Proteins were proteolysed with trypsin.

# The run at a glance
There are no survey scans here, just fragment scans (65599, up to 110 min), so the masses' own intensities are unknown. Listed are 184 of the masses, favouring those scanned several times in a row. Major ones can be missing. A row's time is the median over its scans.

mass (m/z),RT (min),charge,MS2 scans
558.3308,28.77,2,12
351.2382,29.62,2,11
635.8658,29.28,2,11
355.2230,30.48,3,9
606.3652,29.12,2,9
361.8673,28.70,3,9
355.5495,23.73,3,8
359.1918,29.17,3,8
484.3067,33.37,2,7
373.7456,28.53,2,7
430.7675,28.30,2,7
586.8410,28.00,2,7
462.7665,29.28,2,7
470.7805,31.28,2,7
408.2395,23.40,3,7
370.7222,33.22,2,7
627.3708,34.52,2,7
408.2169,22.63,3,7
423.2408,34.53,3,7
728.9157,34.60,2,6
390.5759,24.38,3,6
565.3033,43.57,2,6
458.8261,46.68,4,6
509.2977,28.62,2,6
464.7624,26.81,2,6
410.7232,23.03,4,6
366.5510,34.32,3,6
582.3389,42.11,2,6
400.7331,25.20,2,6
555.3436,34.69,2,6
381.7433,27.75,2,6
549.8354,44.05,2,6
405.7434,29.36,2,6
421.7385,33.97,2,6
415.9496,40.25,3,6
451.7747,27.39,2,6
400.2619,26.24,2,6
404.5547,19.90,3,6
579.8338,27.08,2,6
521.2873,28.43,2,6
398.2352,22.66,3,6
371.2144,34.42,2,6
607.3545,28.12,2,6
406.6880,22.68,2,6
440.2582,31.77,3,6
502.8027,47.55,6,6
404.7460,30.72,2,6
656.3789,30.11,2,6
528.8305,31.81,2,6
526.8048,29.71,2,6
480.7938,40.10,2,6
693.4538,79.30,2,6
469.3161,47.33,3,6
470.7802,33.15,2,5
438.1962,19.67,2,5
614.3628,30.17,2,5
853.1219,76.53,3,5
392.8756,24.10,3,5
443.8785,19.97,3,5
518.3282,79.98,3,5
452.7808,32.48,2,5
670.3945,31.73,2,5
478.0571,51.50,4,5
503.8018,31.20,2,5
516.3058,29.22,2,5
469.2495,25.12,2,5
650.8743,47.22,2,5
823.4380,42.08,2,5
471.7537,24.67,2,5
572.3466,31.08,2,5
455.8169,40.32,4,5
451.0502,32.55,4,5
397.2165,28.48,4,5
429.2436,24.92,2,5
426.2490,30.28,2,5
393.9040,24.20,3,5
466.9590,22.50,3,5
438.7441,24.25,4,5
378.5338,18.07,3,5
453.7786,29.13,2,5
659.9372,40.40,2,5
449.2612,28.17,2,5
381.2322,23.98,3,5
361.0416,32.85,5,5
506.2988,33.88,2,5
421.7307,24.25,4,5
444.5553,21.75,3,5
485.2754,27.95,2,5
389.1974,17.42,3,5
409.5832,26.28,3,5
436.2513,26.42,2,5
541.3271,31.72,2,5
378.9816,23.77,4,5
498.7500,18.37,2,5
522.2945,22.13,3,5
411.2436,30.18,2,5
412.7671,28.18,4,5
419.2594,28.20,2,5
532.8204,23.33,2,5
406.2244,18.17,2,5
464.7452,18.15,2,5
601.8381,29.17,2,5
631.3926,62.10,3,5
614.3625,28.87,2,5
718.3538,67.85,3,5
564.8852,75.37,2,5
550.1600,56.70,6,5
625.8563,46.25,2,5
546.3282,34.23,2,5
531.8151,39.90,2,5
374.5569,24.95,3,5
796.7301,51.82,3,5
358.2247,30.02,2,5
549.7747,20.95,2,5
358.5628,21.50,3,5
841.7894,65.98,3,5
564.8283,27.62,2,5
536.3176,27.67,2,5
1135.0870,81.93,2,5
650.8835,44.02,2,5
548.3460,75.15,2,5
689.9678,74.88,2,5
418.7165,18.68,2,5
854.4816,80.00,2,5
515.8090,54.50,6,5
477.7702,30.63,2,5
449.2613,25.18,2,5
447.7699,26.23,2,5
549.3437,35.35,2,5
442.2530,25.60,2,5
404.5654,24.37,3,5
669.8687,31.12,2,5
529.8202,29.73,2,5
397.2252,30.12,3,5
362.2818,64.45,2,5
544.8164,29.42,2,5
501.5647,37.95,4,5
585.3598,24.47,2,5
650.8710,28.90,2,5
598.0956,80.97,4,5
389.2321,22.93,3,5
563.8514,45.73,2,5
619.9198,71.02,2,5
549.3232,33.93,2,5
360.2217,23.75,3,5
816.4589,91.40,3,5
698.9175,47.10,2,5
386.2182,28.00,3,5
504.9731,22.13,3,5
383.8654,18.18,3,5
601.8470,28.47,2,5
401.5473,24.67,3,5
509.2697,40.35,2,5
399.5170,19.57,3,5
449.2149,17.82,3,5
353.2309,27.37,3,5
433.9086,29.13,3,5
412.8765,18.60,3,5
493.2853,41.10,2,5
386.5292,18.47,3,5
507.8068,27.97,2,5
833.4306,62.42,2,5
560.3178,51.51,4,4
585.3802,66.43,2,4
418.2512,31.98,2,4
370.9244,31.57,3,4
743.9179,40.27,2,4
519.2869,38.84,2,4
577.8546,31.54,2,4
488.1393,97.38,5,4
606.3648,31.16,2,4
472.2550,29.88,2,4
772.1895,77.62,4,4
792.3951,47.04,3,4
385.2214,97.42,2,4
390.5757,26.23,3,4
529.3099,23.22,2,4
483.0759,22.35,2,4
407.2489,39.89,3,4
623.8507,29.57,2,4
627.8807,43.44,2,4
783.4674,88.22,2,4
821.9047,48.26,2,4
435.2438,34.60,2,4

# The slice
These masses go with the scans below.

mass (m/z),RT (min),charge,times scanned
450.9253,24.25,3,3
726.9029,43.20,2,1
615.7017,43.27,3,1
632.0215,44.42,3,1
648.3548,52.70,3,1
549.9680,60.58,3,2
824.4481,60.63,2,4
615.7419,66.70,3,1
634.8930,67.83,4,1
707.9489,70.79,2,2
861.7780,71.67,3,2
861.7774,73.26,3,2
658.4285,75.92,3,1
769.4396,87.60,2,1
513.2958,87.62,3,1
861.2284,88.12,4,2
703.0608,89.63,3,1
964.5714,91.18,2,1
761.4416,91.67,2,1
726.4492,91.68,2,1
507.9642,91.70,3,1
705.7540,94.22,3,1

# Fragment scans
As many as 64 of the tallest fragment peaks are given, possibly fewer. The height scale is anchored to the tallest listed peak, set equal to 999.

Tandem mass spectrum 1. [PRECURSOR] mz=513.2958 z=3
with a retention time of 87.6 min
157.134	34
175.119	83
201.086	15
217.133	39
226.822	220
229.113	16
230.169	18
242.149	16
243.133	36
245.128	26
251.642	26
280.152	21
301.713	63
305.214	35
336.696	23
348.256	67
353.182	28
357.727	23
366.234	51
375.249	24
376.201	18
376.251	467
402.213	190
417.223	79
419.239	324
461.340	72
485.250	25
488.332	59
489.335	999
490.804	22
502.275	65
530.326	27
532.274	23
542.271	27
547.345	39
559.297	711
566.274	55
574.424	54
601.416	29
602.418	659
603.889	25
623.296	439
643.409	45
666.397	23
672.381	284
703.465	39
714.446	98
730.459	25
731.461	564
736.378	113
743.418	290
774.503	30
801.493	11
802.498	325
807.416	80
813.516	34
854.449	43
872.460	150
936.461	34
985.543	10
ID: [TMTpro]-ALLEALGM[Oxidation]PFR
Match confidence: 99%
What each peak is: 489.335 b2, 559.297 y5-CH4SO, 602.418 b3, 731.461 b4, 376.251 b1, 623.296 y5, 802.498 b5, 419.239 y3, 743.418 y7-CH4SO, 672.381 y6-CH4SO, 402.213 y3-NH3, 872.460 y8-CH4SO, 736.378 y6, 175.119 y1, 807.416 y7, 461.340 a2, 348.256 a1, 502.275 y4-CH4SO, 566.274 y4, 574.424 a3, 217.133 internal-PF-CO, 703.465 a4, 243.133 internal-LE, 305.214 intact tag, 936.461 y8, 774.503 a5, 245.128 internal-PF, 242.149 internal-ALG, 201.086 internal-EA, 985.543 y9-CH4SO

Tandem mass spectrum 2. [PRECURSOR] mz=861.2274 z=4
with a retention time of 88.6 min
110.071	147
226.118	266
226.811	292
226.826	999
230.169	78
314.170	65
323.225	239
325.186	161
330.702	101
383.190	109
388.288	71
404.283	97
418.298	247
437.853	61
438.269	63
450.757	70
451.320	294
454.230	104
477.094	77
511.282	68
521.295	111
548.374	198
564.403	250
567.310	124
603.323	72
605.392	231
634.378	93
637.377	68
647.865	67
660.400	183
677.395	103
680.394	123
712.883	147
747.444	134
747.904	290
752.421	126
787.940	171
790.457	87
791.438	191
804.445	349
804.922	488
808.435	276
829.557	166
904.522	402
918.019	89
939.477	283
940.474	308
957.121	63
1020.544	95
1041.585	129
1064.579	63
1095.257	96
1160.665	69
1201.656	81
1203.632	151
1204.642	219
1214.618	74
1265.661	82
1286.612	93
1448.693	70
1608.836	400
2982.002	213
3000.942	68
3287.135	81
ID: unassigned

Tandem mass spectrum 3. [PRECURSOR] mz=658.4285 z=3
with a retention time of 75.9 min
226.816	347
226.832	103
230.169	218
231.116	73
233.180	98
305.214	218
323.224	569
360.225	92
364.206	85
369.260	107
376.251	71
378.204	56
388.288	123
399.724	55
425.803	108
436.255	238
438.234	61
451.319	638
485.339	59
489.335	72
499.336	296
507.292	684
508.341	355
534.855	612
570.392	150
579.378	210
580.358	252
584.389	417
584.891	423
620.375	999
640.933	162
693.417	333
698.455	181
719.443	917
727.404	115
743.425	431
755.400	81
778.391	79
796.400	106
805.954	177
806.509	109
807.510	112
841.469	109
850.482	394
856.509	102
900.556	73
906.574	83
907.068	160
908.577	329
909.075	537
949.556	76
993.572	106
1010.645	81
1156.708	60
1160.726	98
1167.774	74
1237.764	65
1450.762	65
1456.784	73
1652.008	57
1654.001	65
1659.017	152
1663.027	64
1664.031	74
ID: [TMTpro]-K[TMTpro]IFAVINAGK[TMTpro]
Match confidence: 99%
What each peak is: 451.319 y1, 534.855 b4++, 584.891 b5++ isotope, 584.389 b5++, 508.341 y2, 693.417 y4, 499.336 b3++, 305.214 intact tag, 579.378 y3, 640.933 b6++, 807.510 y5 isotope, 806.509 y5, 425.803 b2++, 369.260 b1++, 1167.774 b5

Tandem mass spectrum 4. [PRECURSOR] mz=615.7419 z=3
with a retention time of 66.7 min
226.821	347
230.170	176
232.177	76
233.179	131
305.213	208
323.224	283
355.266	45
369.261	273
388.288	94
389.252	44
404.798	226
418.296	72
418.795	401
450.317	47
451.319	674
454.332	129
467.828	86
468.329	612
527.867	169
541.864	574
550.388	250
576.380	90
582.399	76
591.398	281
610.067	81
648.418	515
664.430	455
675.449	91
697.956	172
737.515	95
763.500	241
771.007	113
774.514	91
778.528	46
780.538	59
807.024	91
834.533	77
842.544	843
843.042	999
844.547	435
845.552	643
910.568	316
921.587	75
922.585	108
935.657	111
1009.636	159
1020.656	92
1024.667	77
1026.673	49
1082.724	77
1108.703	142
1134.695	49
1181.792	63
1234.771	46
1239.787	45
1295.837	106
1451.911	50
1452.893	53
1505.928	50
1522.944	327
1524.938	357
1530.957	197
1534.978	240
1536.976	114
ID: [TMTpro]-K[TMTpro]VVFVNVK[TMTpro]
Match confidence: 99%
What each peak is: 451.319 y1, 468.329 b3++, 541.864 b4++, 648.418 b6++, 664.430 y3, 418.795 b2++, 910.568 y5, 591.398 b5++, 369.261 b1++, 550.388 y2, 763.500 y4, 305.213 intact tag, 697.956 b7++, 1009.636 y6, 1108.703 y7, 935.657 b3, 1295.837 b6, 737.515 b1, 610.067 p-NH3+++, 1082.724 b4, 1181.792 b5

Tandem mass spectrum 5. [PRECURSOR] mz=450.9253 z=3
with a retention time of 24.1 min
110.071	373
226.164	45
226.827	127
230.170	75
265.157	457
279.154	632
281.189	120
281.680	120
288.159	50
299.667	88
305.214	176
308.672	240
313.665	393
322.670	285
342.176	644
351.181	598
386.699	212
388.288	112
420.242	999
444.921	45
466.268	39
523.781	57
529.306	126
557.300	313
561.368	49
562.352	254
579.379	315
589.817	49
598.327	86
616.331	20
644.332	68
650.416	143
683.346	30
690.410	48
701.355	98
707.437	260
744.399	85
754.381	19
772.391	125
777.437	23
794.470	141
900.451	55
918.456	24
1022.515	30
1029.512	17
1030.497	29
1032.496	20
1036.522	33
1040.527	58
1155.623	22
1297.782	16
ID: [TMTpro]-DHSGAQK[TMTpro]
Match confidence: 99%
What each peak is: 420.242 b1, 342.176 b4-H2O++, 279.154 b2++, 351.181 b4++, 313.665 b3-H2O++, 110.071 imm. H, 579.379 y2, 557.300 b2, 322.670 b3++, 707.437 y4, 562.352 y2-NH3, 386.699 b5++, 305.214 intact tag, 650.416 y3, 794.470 y5, 529.306 a2, 772.391 b5, 281.680 y2-NH3++, 701.355 b4, 744.399 a5, 644.332 b3, 900.451 b6, 561.368 y2-H2O, 690.410 y4-NH3, 226.164 y1++, 444.921 p-H2O+++, 466.268 y6++, 683.346 b4-H2O, 777.437 y5-NH3, 754.381 b5-H2O

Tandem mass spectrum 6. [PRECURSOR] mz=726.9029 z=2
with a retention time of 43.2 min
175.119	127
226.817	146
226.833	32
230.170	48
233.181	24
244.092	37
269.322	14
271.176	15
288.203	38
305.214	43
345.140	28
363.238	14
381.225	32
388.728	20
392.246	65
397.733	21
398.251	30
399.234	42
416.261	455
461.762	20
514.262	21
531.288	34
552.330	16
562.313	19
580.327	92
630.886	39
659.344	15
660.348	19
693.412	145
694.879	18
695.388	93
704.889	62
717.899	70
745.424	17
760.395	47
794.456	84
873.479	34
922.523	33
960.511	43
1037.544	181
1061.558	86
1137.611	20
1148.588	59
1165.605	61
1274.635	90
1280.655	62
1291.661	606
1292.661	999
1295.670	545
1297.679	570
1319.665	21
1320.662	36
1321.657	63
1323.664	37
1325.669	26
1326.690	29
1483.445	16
ID: [TMTpro]-STSLTQDQIR
Match confidence: 99%
What each peak is: 416.261 y3, 1037.544 b7, 693.412 b4, 175.119 y1, 580.327 b3, 1061.558 y9, 794.456 b5, 717.899 p-H2O++, 392.246 b1, 1165.605 b8, 760.395 y6, 960.511 y8, 305.214 intact tag, 399.234 y3-NH3, 288.203 y2, 531.288 y4, 873.479 y7, 922.523 b6, 398.251 y3-H2O, 345.140 internal-TQD, 514.262 y4-NH3, 1137.611 a8, 562.313 b3-H2O, 552.330 a3, 659.344 y5, 271.176 y2-NH3

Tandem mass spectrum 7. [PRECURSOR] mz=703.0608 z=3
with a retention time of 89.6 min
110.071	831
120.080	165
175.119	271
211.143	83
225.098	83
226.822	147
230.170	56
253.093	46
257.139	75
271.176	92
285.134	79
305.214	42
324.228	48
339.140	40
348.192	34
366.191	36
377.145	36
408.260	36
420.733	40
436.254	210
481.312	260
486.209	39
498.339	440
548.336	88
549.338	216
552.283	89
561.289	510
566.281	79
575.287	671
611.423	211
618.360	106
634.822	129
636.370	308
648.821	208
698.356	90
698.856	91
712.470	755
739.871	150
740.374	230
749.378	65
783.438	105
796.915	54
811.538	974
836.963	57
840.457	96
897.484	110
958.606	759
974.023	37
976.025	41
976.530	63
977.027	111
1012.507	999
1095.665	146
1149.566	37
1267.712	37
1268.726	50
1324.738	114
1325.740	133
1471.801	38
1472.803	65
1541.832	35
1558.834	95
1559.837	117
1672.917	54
ID: [TMTpro]-MLSFGGDHFVTLPLLR
Match confidence: 99%
What each peak is: 1012.507 b7, 811.538 y7, 110.071 imm. H, 958.606 y8, 712.470 y6, 575.287 b8++, 498.339 y4, 636.370 b3, 175.119 y1, 481.312 y4-NH3, 740.374 b11-H2O++ isotope, 549.338 b2, 611.423 y5, 436.254 b1, 648.821 b9++, 120.080 imm. F, 739.871 b11-H2O++, 1095.665 y9, 1325.740 y12 isotope, 1559.837 y14 isotope, 1324.738 y12, 897.484 b6, 618.360 b3-H2O, 783.438 b4, 840.457 b5, 1558.834 y14, 271.176 y2-NH3, 698.856 b10++ isotope, 698.356 b10++, 548.336 y9++, 211.143 internal-LP, 225.098 internal-DH-CO, 566.281 b8-H2O++, 285.134 internal-HF, 257.139 internal-HF-CO, 1472.803 y13 isotope, 324.228 internal-LPL, 253.093 internal-DH, 305.214 intact tag, 1471.801 y13, 1267.712 y11, 1149.566 b8, 377.145 internal-FGGD, 408.260 a1, 348.192 internal-LSF

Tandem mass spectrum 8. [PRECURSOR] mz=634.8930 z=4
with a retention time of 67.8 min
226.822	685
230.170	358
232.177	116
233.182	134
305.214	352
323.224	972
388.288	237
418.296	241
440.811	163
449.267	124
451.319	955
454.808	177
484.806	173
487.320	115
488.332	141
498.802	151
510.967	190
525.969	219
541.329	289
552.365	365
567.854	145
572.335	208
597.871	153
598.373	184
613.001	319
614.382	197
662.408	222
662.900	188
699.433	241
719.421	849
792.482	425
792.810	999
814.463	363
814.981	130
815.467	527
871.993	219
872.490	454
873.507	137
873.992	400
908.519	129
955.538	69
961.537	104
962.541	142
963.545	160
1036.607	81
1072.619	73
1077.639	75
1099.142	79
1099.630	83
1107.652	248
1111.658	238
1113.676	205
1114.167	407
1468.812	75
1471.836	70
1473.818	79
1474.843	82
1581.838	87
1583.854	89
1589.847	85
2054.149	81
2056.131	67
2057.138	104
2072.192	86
ID: no reliable match

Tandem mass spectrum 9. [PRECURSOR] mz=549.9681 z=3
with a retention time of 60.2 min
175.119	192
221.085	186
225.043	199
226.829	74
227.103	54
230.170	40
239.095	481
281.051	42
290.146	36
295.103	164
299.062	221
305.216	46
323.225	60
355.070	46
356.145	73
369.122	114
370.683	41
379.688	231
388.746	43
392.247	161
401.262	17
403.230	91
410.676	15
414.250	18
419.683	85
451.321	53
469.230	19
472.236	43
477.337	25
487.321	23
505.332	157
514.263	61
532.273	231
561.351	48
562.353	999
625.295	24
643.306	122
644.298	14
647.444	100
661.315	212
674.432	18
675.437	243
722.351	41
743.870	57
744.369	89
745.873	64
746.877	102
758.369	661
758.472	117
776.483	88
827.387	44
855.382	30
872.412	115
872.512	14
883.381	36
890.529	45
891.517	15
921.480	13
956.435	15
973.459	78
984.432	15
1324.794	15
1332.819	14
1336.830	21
ID: [TMTpro]-SLGITNPEEIDR
Match confidence: 99%
What each peak is: 562.353 b3, 758.369 y6, 675.437 b4, 532.273 y4, 379.688 y6++, 661.315 y5, 175.119 y1, 392.247 b1, 505.332 b2, 643.306 y5-H2O, 758.472 b5-H2O, 872.412 y7, 647.444 a4, 403.230 y3, 776.483 b5, 973.459 y8, 356.145 internal-PEE, 514.263 y4-H2O, 227.103 internal-PE, 305.216 intact tag, 890.529 b6, 370.683 y6-H2O++, 290.146 y2, 855.382 y7-NH3, 477.337 a2, 487.321 b2-H2O, 469.230 internal-PEEI, 956.435 y8-NH3, 872.512 b6-H2O

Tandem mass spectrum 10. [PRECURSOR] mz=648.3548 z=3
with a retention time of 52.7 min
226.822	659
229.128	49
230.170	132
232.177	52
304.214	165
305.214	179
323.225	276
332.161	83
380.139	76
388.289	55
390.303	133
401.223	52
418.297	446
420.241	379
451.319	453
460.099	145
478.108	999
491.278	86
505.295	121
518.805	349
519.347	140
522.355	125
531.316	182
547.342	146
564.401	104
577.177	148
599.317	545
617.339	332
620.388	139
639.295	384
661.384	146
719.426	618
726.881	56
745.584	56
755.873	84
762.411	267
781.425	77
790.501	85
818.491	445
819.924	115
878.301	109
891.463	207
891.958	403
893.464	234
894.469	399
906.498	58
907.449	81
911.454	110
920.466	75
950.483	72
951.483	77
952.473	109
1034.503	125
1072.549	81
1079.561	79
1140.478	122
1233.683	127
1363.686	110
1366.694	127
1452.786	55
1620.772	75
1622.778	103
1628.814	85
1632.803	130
ID: [TMTpro]-N[Deamidated]AVAMDSLNDRK[TMTpro]
Match confidence: 99%
What each peak is: 451.319 y1, 420.241 b1, 518.805 y6++, 762.411 y11++, 305.214 intact tag, 304.214 y2++, 661.384 b4, 491.278 b2, 907.449 b6, 1452.786 y10

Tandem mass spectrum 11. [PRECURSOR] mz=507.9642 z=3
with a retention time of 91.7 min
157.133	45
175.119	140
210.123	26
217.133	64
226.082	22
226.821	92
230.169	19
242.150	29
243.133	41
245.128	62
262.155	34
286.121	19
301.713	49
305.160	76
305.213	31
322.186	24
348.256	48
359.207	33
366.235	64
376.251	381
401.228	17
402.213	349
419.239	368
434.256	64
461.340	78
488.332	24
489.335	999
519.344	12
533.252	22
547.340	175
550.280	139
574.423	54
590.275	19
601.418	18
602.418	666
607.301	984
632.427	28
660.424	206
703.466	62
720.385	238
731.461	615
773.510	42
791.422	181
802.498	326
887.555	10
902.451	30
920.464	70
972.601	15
Compared with scan 1, the neutral mass is about 15.99 Da lighter. Shared peaks include scan 1's b1, b2, b3, b4, b5, y1 and y3. Moved by the same mass: scan 1's y4 to 550.280, y5 to 607.301, y6 to 720.385, y7 to 791.422, y8 to 920.464.
ID: [TMTpro]-ALLEALGMPFR
Match confidence: 99%
What each peak is: 489.335 b2, 607.301 y5, 602.418 b3, 731.461 b4, 376.251 b1, 419.239 y3, 402.213 y3-NH3, 802.498 b5, 720.385 y6, 791.422 y7, 175.119 y1, 550.280 y4, 461.340 a2, 305.160 y2-NH3, 920.464 y8, 217.133 internal-PF-CO, 703.466 a4, 245.128 internal-PF, 574.423 a3, 348.256 a1, 243.133 internal-LE, 305.213 intact tag, 902.451 y8-H2O, 242.150 internal-ALG, 210.123 y3++, 322.186 y2, 533.252 y4-NH3, 590.275 y5-NH3, 286.121 internal-GMP, 401.228 y3-H2O, 972.601 b7

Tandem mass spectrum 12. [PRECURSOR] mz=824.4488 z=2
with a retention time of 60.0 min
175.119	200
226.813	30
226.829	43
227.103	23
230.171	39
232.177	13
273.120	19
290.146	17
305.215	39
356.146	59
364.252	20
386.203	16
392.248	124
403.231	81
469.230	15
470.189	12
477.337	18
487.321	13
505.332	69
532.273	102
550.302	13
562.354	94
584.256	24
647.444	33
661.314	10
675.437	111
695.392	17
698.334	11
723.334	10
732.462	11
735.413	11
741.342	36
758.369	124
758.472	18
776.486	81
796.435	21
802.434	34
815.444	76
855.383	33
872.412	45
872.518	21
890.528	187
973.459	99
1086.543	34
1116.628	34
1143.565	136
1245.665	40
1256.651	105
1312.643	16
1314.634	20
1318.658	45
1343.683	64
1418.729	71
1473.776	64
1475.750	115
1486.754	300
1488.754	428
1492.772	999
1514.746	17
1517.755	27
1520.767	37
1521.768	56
Same neutral mass as scan 9, at another charge and at about the same time. The peaks in common include that scan's y1, y2, y3, y4, y5, y6, y7 and y8.
ID: [TMTpro]-SLGITNPEEIDR
Match confidence: 99%
What each peak is: 175.119 y1, 890.528 b6, 1143.565 y10, 758.369 y6, 392.248 b1, 675.437 b4, 1256.651 y11, 532.273 y4, 973.459 y8, 562.354 b3, 403.231 y3, 776.486 b5, 815.444 p-H2O++, 505.332 b2, 1473.776 b11, 356.146 internal-PEE, 872.412 y7, 1245.665 b9, 305.215 intact tag, 741.342 y6-NH3, 1116.628 b8, 1086.543 y9, 855.383 y7-NH3, 647.444 a4, 584.256 internal-PEEID, 227.103 internal-PE, 872.518 b6-H2O, 364.252 a1, 273.120 y2-NH3, 477.337 a2, 758.472 b5-H2O, 290.146 y2, 386.203 y3-NH3, 469.230 internal-PEEI, 487.321 b2-H2O, 470.189 internal-NPEE, 661.314 y5

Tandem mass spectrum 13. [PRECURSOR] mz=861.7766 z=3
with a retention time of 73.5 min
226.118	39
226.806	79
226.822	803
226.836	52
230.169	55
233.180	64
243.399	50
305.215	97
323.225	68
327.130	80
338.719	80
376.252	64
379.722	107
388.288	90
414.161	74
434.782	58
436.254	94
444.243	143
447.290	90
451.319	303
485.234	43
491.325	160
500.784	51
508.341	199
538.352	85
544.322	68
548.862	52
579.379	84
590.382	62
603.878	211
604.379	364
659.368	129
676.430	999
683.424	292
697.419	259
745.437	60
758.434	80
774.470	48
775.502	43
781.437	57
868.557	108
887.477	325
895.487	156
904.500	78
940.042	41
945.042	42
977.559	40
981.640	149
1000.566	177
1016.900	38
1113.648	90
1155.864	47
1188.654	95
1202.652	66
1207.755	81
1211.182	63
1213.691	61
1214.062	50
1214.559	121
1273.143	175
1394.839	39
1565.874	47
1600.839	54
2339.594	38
ID: [TMTpro]-AAPDVQ[Deamidated]LLMNDSQNDQSK[TMTpro]
Match confidence: 99%
What each peak is: 887.477 b6, 451.319 y1, 1000.566 b7, 895.487 y5, 659.368 b4, 305.215 intact tag, 1113.648 b8, 447.290 b2, 538.352 y2, 758.434 b5, 376.252 b1, 781.437 y4

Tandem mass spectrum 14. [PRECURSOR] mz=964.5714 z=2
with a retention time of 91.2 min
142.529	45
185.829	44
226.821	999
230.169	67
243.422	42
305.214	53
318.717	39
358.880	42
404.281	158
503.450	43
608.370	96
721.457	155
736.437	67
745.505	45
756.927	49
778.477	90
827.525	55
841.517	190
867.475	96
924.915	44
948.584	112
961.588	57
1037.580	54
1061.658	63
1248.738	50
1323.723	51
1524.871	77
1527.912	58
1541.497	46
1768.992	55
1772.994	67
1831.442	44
ID: [TMTpro]-VGFIGLGIMGK[TMTpro]PM
Match confidence: 99%
What each peak is: 841.517 b11++, 404.281 b1, 721.457 b4, 948.584 b7, 867.475 y5, 608.370 b3, 778.477 b5, 1524.871 y12, 736.437 y4, 1061.658 b8, 1037.580 y7, 305.214 intact tag

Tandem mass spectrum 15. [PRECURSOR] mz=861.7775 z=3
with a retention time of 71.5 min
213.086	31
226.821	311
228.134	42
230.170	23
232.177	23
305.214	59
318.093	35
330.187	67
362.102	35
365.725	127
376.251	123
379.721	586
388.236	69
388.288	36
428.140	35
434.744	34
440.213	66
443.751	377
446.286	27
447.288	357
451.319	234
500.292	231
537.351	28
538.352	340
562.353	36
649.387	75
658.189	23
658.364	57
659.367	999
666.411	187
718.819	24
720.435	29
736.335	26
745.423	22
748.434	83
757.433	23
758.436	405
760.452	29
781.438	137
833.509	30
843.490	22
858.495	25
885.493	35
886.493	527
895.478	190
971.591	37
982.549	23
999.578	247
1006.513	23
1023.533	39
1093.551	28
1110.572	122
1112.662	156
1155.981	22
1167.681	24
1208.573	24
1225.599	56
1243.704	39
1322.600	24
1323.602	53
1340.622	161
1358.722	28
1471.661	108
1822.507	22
Same precursor as scan 13, but 2 min earlier. A modification may sit on another residue here, which would move the fragments between the two sites. The peaks in common include scan 13's b1, b2, b4, b5, y1, y2, y4 and y5.
ID: [TMTpro]-AAPDVQLLMN[Deamidated]DSQNDQSK[TMTpro]
Match confidence: 99%
What each peak is: 659.367 b4, 886.493 b6, 758.436 b5, 447.288 b2, 538.352 y2, 999.578 b7, 451.319 y1, 895.478 y5, 666.411 y3, 1340.622 y9, 1112.662 b8, 781.438 y4, 376.251 b1, 1110.572 y7, 1471.661 y10, 649.387 y3-NH3, 440.213 internal-PDVQ, 305.214 intact tag, 1225.599 y8, 1323.602 y9-NH3, 228.134 internal-VQ, 1023.533 y6, 1243.704 b9, 362.102 internal-MN[Deamidated]D, 318.093 internal-N[Deamidated]DS, 213.086 internal-PD, 1358.722 b10, 1093.551 y7-NH3, 736.335 y10++, 858.495 a6, 1208.573 y8-NH3, 982.549 b7-NH3, 1006.513 y6-NH3

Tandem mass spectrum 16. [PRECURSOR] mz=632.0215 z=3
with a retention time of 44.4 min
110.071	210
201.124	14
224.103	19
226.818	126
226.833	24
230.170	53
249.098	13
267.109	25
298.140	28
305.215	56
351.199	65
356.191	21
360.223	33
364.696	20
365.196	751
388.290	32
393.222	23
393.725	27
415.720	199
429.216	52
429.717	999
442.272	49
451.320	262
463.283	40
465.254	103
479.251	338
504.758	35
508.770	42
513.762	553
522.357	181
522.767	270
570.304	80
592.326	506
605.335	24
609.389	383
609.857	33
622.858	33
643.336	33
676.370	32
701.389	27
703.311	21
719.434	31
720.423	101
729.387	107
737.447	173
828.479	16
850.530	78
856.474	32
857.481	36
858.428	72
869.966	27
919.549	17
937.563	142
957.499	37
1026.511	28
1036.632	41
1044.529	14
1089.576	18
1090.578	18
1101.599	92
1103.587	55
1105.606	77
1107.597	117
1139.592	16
ID: [TMTpro]-SAEHEVSLQSAK[TMTpro]
Match confidence: 99%
What each peak is: 429.717 b5++, 365.196 b4++, 513.762 b7-H2O++, 592.326 b3, 609.389 y3, 479.251 b6++, 522.767 b7++, 451.320 y1, 110.071 imm. H, 522.357 y2, 737.447 y4, 937.563 y6, 729.387 b4, 720.423 y4-NH3, 570.304 b8-H2O++, 850.530 y5, 858.428 b5, 305.215 intact tag, 1036.632 y7, 463.283 b2, 957.499 b6, 643.336 b9++, 360.223 y4-H2O++, 719.434 y4-H2O, 1026.511 b7-H2O, 701.389 a4, 267.109 internal-EH, 356.191 b4-H2O++, 919.549 y6-H2O, 1139.592 b8-H2O, 201.124 internal-SL, 1044.529 b7, 249.098 internal-EH-H2O

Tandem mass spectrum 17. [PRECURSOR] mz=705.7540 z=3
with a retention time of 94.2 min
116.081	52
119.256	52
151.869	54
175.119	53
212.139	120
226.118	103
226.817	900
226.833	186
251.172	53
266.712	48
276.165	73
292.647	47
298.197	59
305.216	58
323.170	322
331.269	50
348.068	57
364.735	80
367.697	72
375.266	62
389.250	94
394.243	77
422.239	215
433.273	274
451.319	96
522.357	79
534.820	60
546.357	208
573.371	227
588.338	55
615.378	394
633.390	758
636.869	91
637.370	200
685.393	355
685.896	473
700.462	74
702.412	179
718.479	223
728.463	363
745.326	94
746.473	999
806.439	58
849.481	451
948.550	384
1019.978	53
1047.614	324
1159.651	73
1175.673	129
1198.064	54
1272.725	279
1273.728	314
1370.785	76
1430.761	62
ID: [TMTpro]-QLSLPPQVVFEAILTR
Match confidence: 99%
What each peak is: 746.473 b4, 633.390 b3, 685.896 y12++ isotope, 849.481 y7, 615.378 b3-H2O, 948.550 y8, 728.463 b4-H2O, 685.393 y12++, 1047.614 y9, 323.170 internal-PPQ, 1273.728 y11 isotope, 1272.725 y11, 433.273 b1, 573.371 y5, 718.479 a4, 422.239 internal-PPQV, 546.357 b2, 702.412 y6, 1175.673 y10, 226.118 internal-PQ, 389.250 y3, 636.869 y11++, 276.165 y2, 305.216 intact tag, 588.338 y10++, 175.119 y1

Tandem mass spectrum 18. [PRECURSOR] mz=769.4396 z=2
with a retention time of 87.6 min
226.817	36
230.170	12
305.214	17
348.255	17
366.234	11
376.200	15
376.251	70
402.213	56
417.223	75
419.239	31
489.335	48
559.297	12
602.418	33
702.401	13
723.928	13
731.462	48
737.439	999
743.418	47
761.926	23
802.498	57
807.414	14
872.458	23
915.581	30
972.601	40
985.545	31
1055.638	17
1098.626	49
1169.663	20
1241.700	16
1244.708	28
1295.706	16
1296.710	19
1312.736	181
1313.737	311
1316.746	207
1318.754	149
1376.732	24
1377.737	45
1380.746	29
Same neutral mass as scan 1, in a different charge state and at about the same time. Recurring here: that scan's b1, b2, b3, b4, b5, y3 and y7.
ID: [TMTpro]-ALLEALGM[Oxidation]PFR
Match confidence: 99%
What each peak is: 737.439 p-CH4SO++, 376.251 b1, 802.498 b5, 402.213 y3-NH3, 1098.626 y10-CH4SO, 489.335 b2, 731.462 b4, 743.418 y7-CH4SO, 972.601 b7, 602.418 b3, 985.545 y9-CH4SO, 419.239 y3, 915.581 b6, 872.458 y8-CH4SO, 305.214 intact tag, 1055.638 b8-CH4SO, 348.255 a1, 807.414 y7, 559.297 y5-CH4SO

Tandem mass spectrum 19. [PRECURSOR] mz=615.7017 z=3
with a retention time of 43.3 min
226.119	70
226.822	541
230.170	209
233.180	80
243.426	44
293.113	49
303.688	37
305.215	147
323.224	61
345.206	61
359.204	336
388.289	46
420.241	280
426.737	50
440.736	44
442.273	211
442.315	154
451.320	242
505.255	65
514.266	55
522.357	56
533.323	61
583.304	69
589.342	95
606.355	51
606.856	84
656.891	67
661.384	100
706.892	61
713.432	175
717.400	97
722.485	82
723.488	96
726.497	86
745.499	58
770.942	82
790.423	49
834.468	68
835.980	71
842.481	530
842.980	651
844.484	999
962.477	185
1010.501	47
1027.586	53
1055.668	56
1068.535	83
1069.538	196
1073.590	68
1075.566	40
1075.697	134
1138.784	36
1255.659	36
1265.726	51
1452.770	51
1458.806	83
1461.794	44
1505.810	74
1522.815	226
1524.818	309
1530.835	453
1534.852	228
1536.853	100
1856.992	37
ID: [TMTpro]-DLQEGDK[TMTpro]K[TMTpro]
Match confidence: 99%
What each peak is: 420.241 b1, 451.320 y1, 962.477 b6, 713.432 y7++, 442.315 y2++, 305.215 intact tag, 661.384 b3, 656.891 y6++, 533.323 b2, 1055.668 y4, 790.423 b4

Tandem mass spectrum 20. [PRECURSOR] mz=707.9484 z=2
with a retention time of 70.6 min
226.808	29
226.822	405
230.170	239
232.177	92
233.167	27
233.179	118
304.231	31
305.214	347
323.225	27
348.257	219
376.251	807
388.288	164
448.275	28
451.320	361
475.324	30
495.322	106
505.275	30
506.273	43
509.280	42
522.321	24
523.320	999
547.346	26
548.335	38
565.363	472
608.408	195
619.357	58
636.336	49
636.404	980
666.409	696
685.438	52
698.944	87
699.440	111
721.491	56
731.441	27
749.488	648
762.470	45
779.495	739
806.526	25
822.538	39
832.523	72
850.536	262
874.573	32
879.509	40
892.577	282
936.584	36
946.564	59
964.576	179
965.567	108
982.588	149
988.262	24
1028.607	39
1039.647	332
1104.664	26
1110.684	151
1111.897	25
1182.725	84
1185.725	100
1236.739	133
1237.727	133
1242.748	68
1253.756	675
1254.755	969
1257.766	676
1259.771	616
ID: [TMTpro]-AFILTNK[TMTpro]
Match confidence: 99%
What each peak is: 523.320 b2, 636.404 b3, 376.251 b1, 779.495 y4, 666.409 y3, 749.488 b4, 565.363 y2, 451.320 y1, 305.214 intact tag, 1039.647 y6, 892.577 y5, 850.536 b5, 348.257 a1, 608.408 a3, 964.576 b6, 699.440 p-NH3++, 495.322 a2, 698.944 p-H2O++, 832.523 b5-H2O, 946.564 b6-H2O, 721.491 a4, 762.470 y4-NH3, 822.538 a5, 548.335 y2-NH3, 936.584 a6, 874.573 y5-H2O

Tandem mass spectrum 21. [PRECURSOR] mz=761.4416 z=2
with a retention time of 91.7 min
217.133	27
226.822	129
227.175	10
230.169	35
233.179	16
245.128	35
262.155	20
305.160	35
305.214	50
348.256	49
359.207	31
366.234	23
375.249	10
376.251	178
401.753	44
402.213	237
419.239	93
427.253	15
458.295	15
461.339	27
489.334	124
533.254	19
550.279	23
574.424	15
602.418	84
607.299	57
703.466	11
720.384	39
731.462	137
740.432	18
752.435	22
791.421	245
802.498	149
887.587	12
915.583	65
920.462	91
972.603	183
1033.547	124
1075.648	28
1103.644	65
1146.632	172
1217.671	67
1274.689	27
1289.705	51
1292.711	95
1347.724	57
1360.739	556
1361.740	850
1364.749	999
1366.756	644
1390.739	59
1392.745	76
Same neutral mass as scan 11, in a different charge state and at about the same time. Recurring here: that scan's b5, b7, y3, y4, y5, y6, y7 and y8.
ID: [TMTpro]-ALLEALGMPFR
Match confidence: 99%
What each peak is: 791.421 y7, 402.213 y3-NH3, 972.603 b7, 376.251 b1, 1146.632 y10, 802.498 b5, 731.462 b4, 489.334 b2, 1033.547 y9, 419.239 y3, 920.462 y8, 602.418 b3, 915.583 b6, 1103.644 b8, 607.299 y5, 305.214 intact tag, 348.256 a1, 720.384 y6, 305.160 y2-NH3, 1075.648 a8, 461.339 a2, 550.279 y4, 752.435 p-H2O++, 533.254 y4-NH3, 574.424 a3, 427.253 internal-LLEA, 887.587 a6, 703.466 a4

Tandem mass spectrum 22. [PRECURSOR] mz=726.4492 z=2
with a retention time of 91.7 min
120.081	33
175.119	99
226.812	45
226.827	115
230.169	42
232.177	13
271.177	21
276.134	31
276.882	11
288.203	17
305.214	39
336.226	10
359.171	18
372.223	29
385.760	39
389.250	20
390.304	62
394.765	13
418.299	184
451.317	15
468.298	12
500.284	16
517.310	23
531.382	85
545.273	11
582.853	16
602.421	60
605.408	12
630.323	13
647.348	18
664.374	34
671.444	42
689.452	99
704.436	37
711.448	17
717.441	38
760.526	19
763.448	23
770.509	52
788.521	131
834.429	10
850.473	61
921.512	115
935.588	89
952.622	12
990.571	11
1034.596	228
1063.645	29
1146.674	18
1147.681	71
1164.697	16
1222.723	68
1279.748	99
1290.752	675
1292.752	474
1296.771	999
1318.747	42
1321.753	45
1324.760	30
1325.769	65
ID: [TMTpro]-LLASVFQTLR
Match confidence: 99%
What each peak is: 1034.596 y9, 418.299 b1, 788.521 b5, 921.512 y8, 175.119 y1, 689.452 b4, 935.588 b6, 531.382 b2, 1147.681 b8-NH3, 390.304 a1, 850.473 y7, 602.421 b3, 770.509 b5-H2O, 671.444 b4-H2O, 305.214 intact tag, 717.441 p-H2O++, 664.374 y5, 120.081 imm. F, 1063.645 b7, 372.223 y3-NH3, 763.448 y6, 517.310 y4, 271.177 y2-NH3, 389.250 y3, 760.526 a5, 647.348 y5-NH3, 1146.674 b8-H2O, 288.203 y2, 500.284 y4-NH3, 1164.697 b8

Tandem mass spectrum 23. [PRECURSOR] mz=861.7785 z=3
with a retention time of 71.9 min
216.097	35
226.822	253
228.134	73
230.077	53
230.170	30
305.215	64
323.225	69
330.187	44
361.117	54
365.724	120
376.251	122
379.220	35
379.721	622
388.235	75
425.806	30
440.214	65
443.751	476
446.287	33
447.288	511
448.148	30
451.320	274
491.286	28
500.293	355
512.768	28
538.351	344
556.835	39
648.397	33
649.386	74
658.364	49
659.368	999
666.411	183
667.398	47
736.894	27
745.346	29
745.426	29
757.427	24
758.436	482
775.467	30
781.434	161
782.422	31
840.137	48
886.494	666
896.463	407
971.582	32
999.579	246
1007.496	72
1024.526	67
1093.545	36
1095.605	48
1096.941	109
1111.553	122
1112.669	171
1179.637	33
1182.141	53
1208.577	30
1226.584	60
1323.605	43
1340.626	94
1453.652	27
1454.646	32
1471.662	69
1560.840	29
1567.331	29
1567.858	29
The same precursor as scan 15 and at about the same time. A modification may sit on another residue here, which would move the fragments between the two sites. Recurring here: that scan's b7, b8, y1, y2, y3, y4, y9 and y10.
ID: [TMTpro]-AAPDVQLLMNDSQN[Deamidated]DQSK[TMTpro]
Match confidence: 98%
What each peak is: 659.368 b4, 886.494 b6, 447.288 b2, 758.436 b5, 896.463 y5, 538.351 y2, 451.320 y1, 999.579 b7, 666.411 y3, 1112.669 b8, 781.434 y4, 1111.553 y7, 376.251 b1, 1340.626 y9, 649.386 y3-NH3, 228.134 internal-VQ, 1007.496 y6-NH3, 1471.662 y10, 1024.526 y6, 440.214 internal-PDVQ, 305.215 intact tag, 1226.584 y8, 361.117 internal-MND, 230.077 internal-ND, 1323.605 y9-NH3, 1093.545 y7-H2O, 216.097 internal-SQ, 648.397 y3-H2O, 971.582 a7, 1454.646 y10-NH3, 448.148 internal-MNDS, 1208.577 y8-H2O, 512.768 y6++, 1453.652 y10-H2O

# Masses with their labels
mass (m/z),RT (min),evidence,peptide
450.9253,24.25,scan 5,[TMTpro]-DHSGAQK[TMTpro]
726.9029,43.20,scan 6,[TMTpro]-STSLTQDQIR
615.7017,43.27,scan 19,[TMTpro]-DLQEGDK[TMTpro]K[TMTpro]
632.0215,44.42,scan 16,[TMTpro]-SAEHEVSLQSAK[TMTpro]
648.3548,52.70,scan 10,[TMTpro]-N[Deamidated]AVAMDSLNDRK[TMTpro]
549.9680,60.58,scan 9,[TMTpro]-SLGITNPEEIDR
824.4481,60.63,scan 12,[TMTpro]-SLGITNPEEIDR
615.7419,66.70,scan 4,[TMTpro]-K[TMTpro]VVFVNVK[TMTpro]
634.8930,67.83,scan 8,unlabelled
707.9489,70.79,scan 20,[TMTpro]-AFILTNK[TMTpro]
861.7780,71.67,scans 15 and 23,[TMTpro]-AAPDVQLLMN[Deamidated]DSQNDQSK[TMTpro]
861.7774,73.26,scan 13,[TMTpro]-AAPDVQ[Deamidated]LLMNDSQNDQSK[TMTpro]
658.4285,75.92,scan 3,[TMTpro]-K[TMTpro]IFAVINAGK[TMTpro]
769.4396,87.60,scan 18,[TMTpro]-ALLEALGM[Oxidation]PFR
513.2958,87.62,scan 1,[TMTpro]-ALLEALGM[Oxidation]PFR
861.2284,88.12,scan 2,unlabelled
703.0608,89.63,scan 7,[TMTpro]-MLSFGGDHFVTLPLLR
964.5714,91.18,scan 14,[TMTpro]-VGFIGLGIMGK[TMTpro]PM
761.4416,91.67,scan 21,[TMTpro]-ALLEALGMPFR
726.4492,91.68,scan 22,[TMTpro]-LLASVFQTLR
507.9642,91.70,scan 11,[TMTpro]-ALLEALGMPFR
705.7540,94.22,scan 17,[TMTpro]-QLSLPPQVVFEAILTR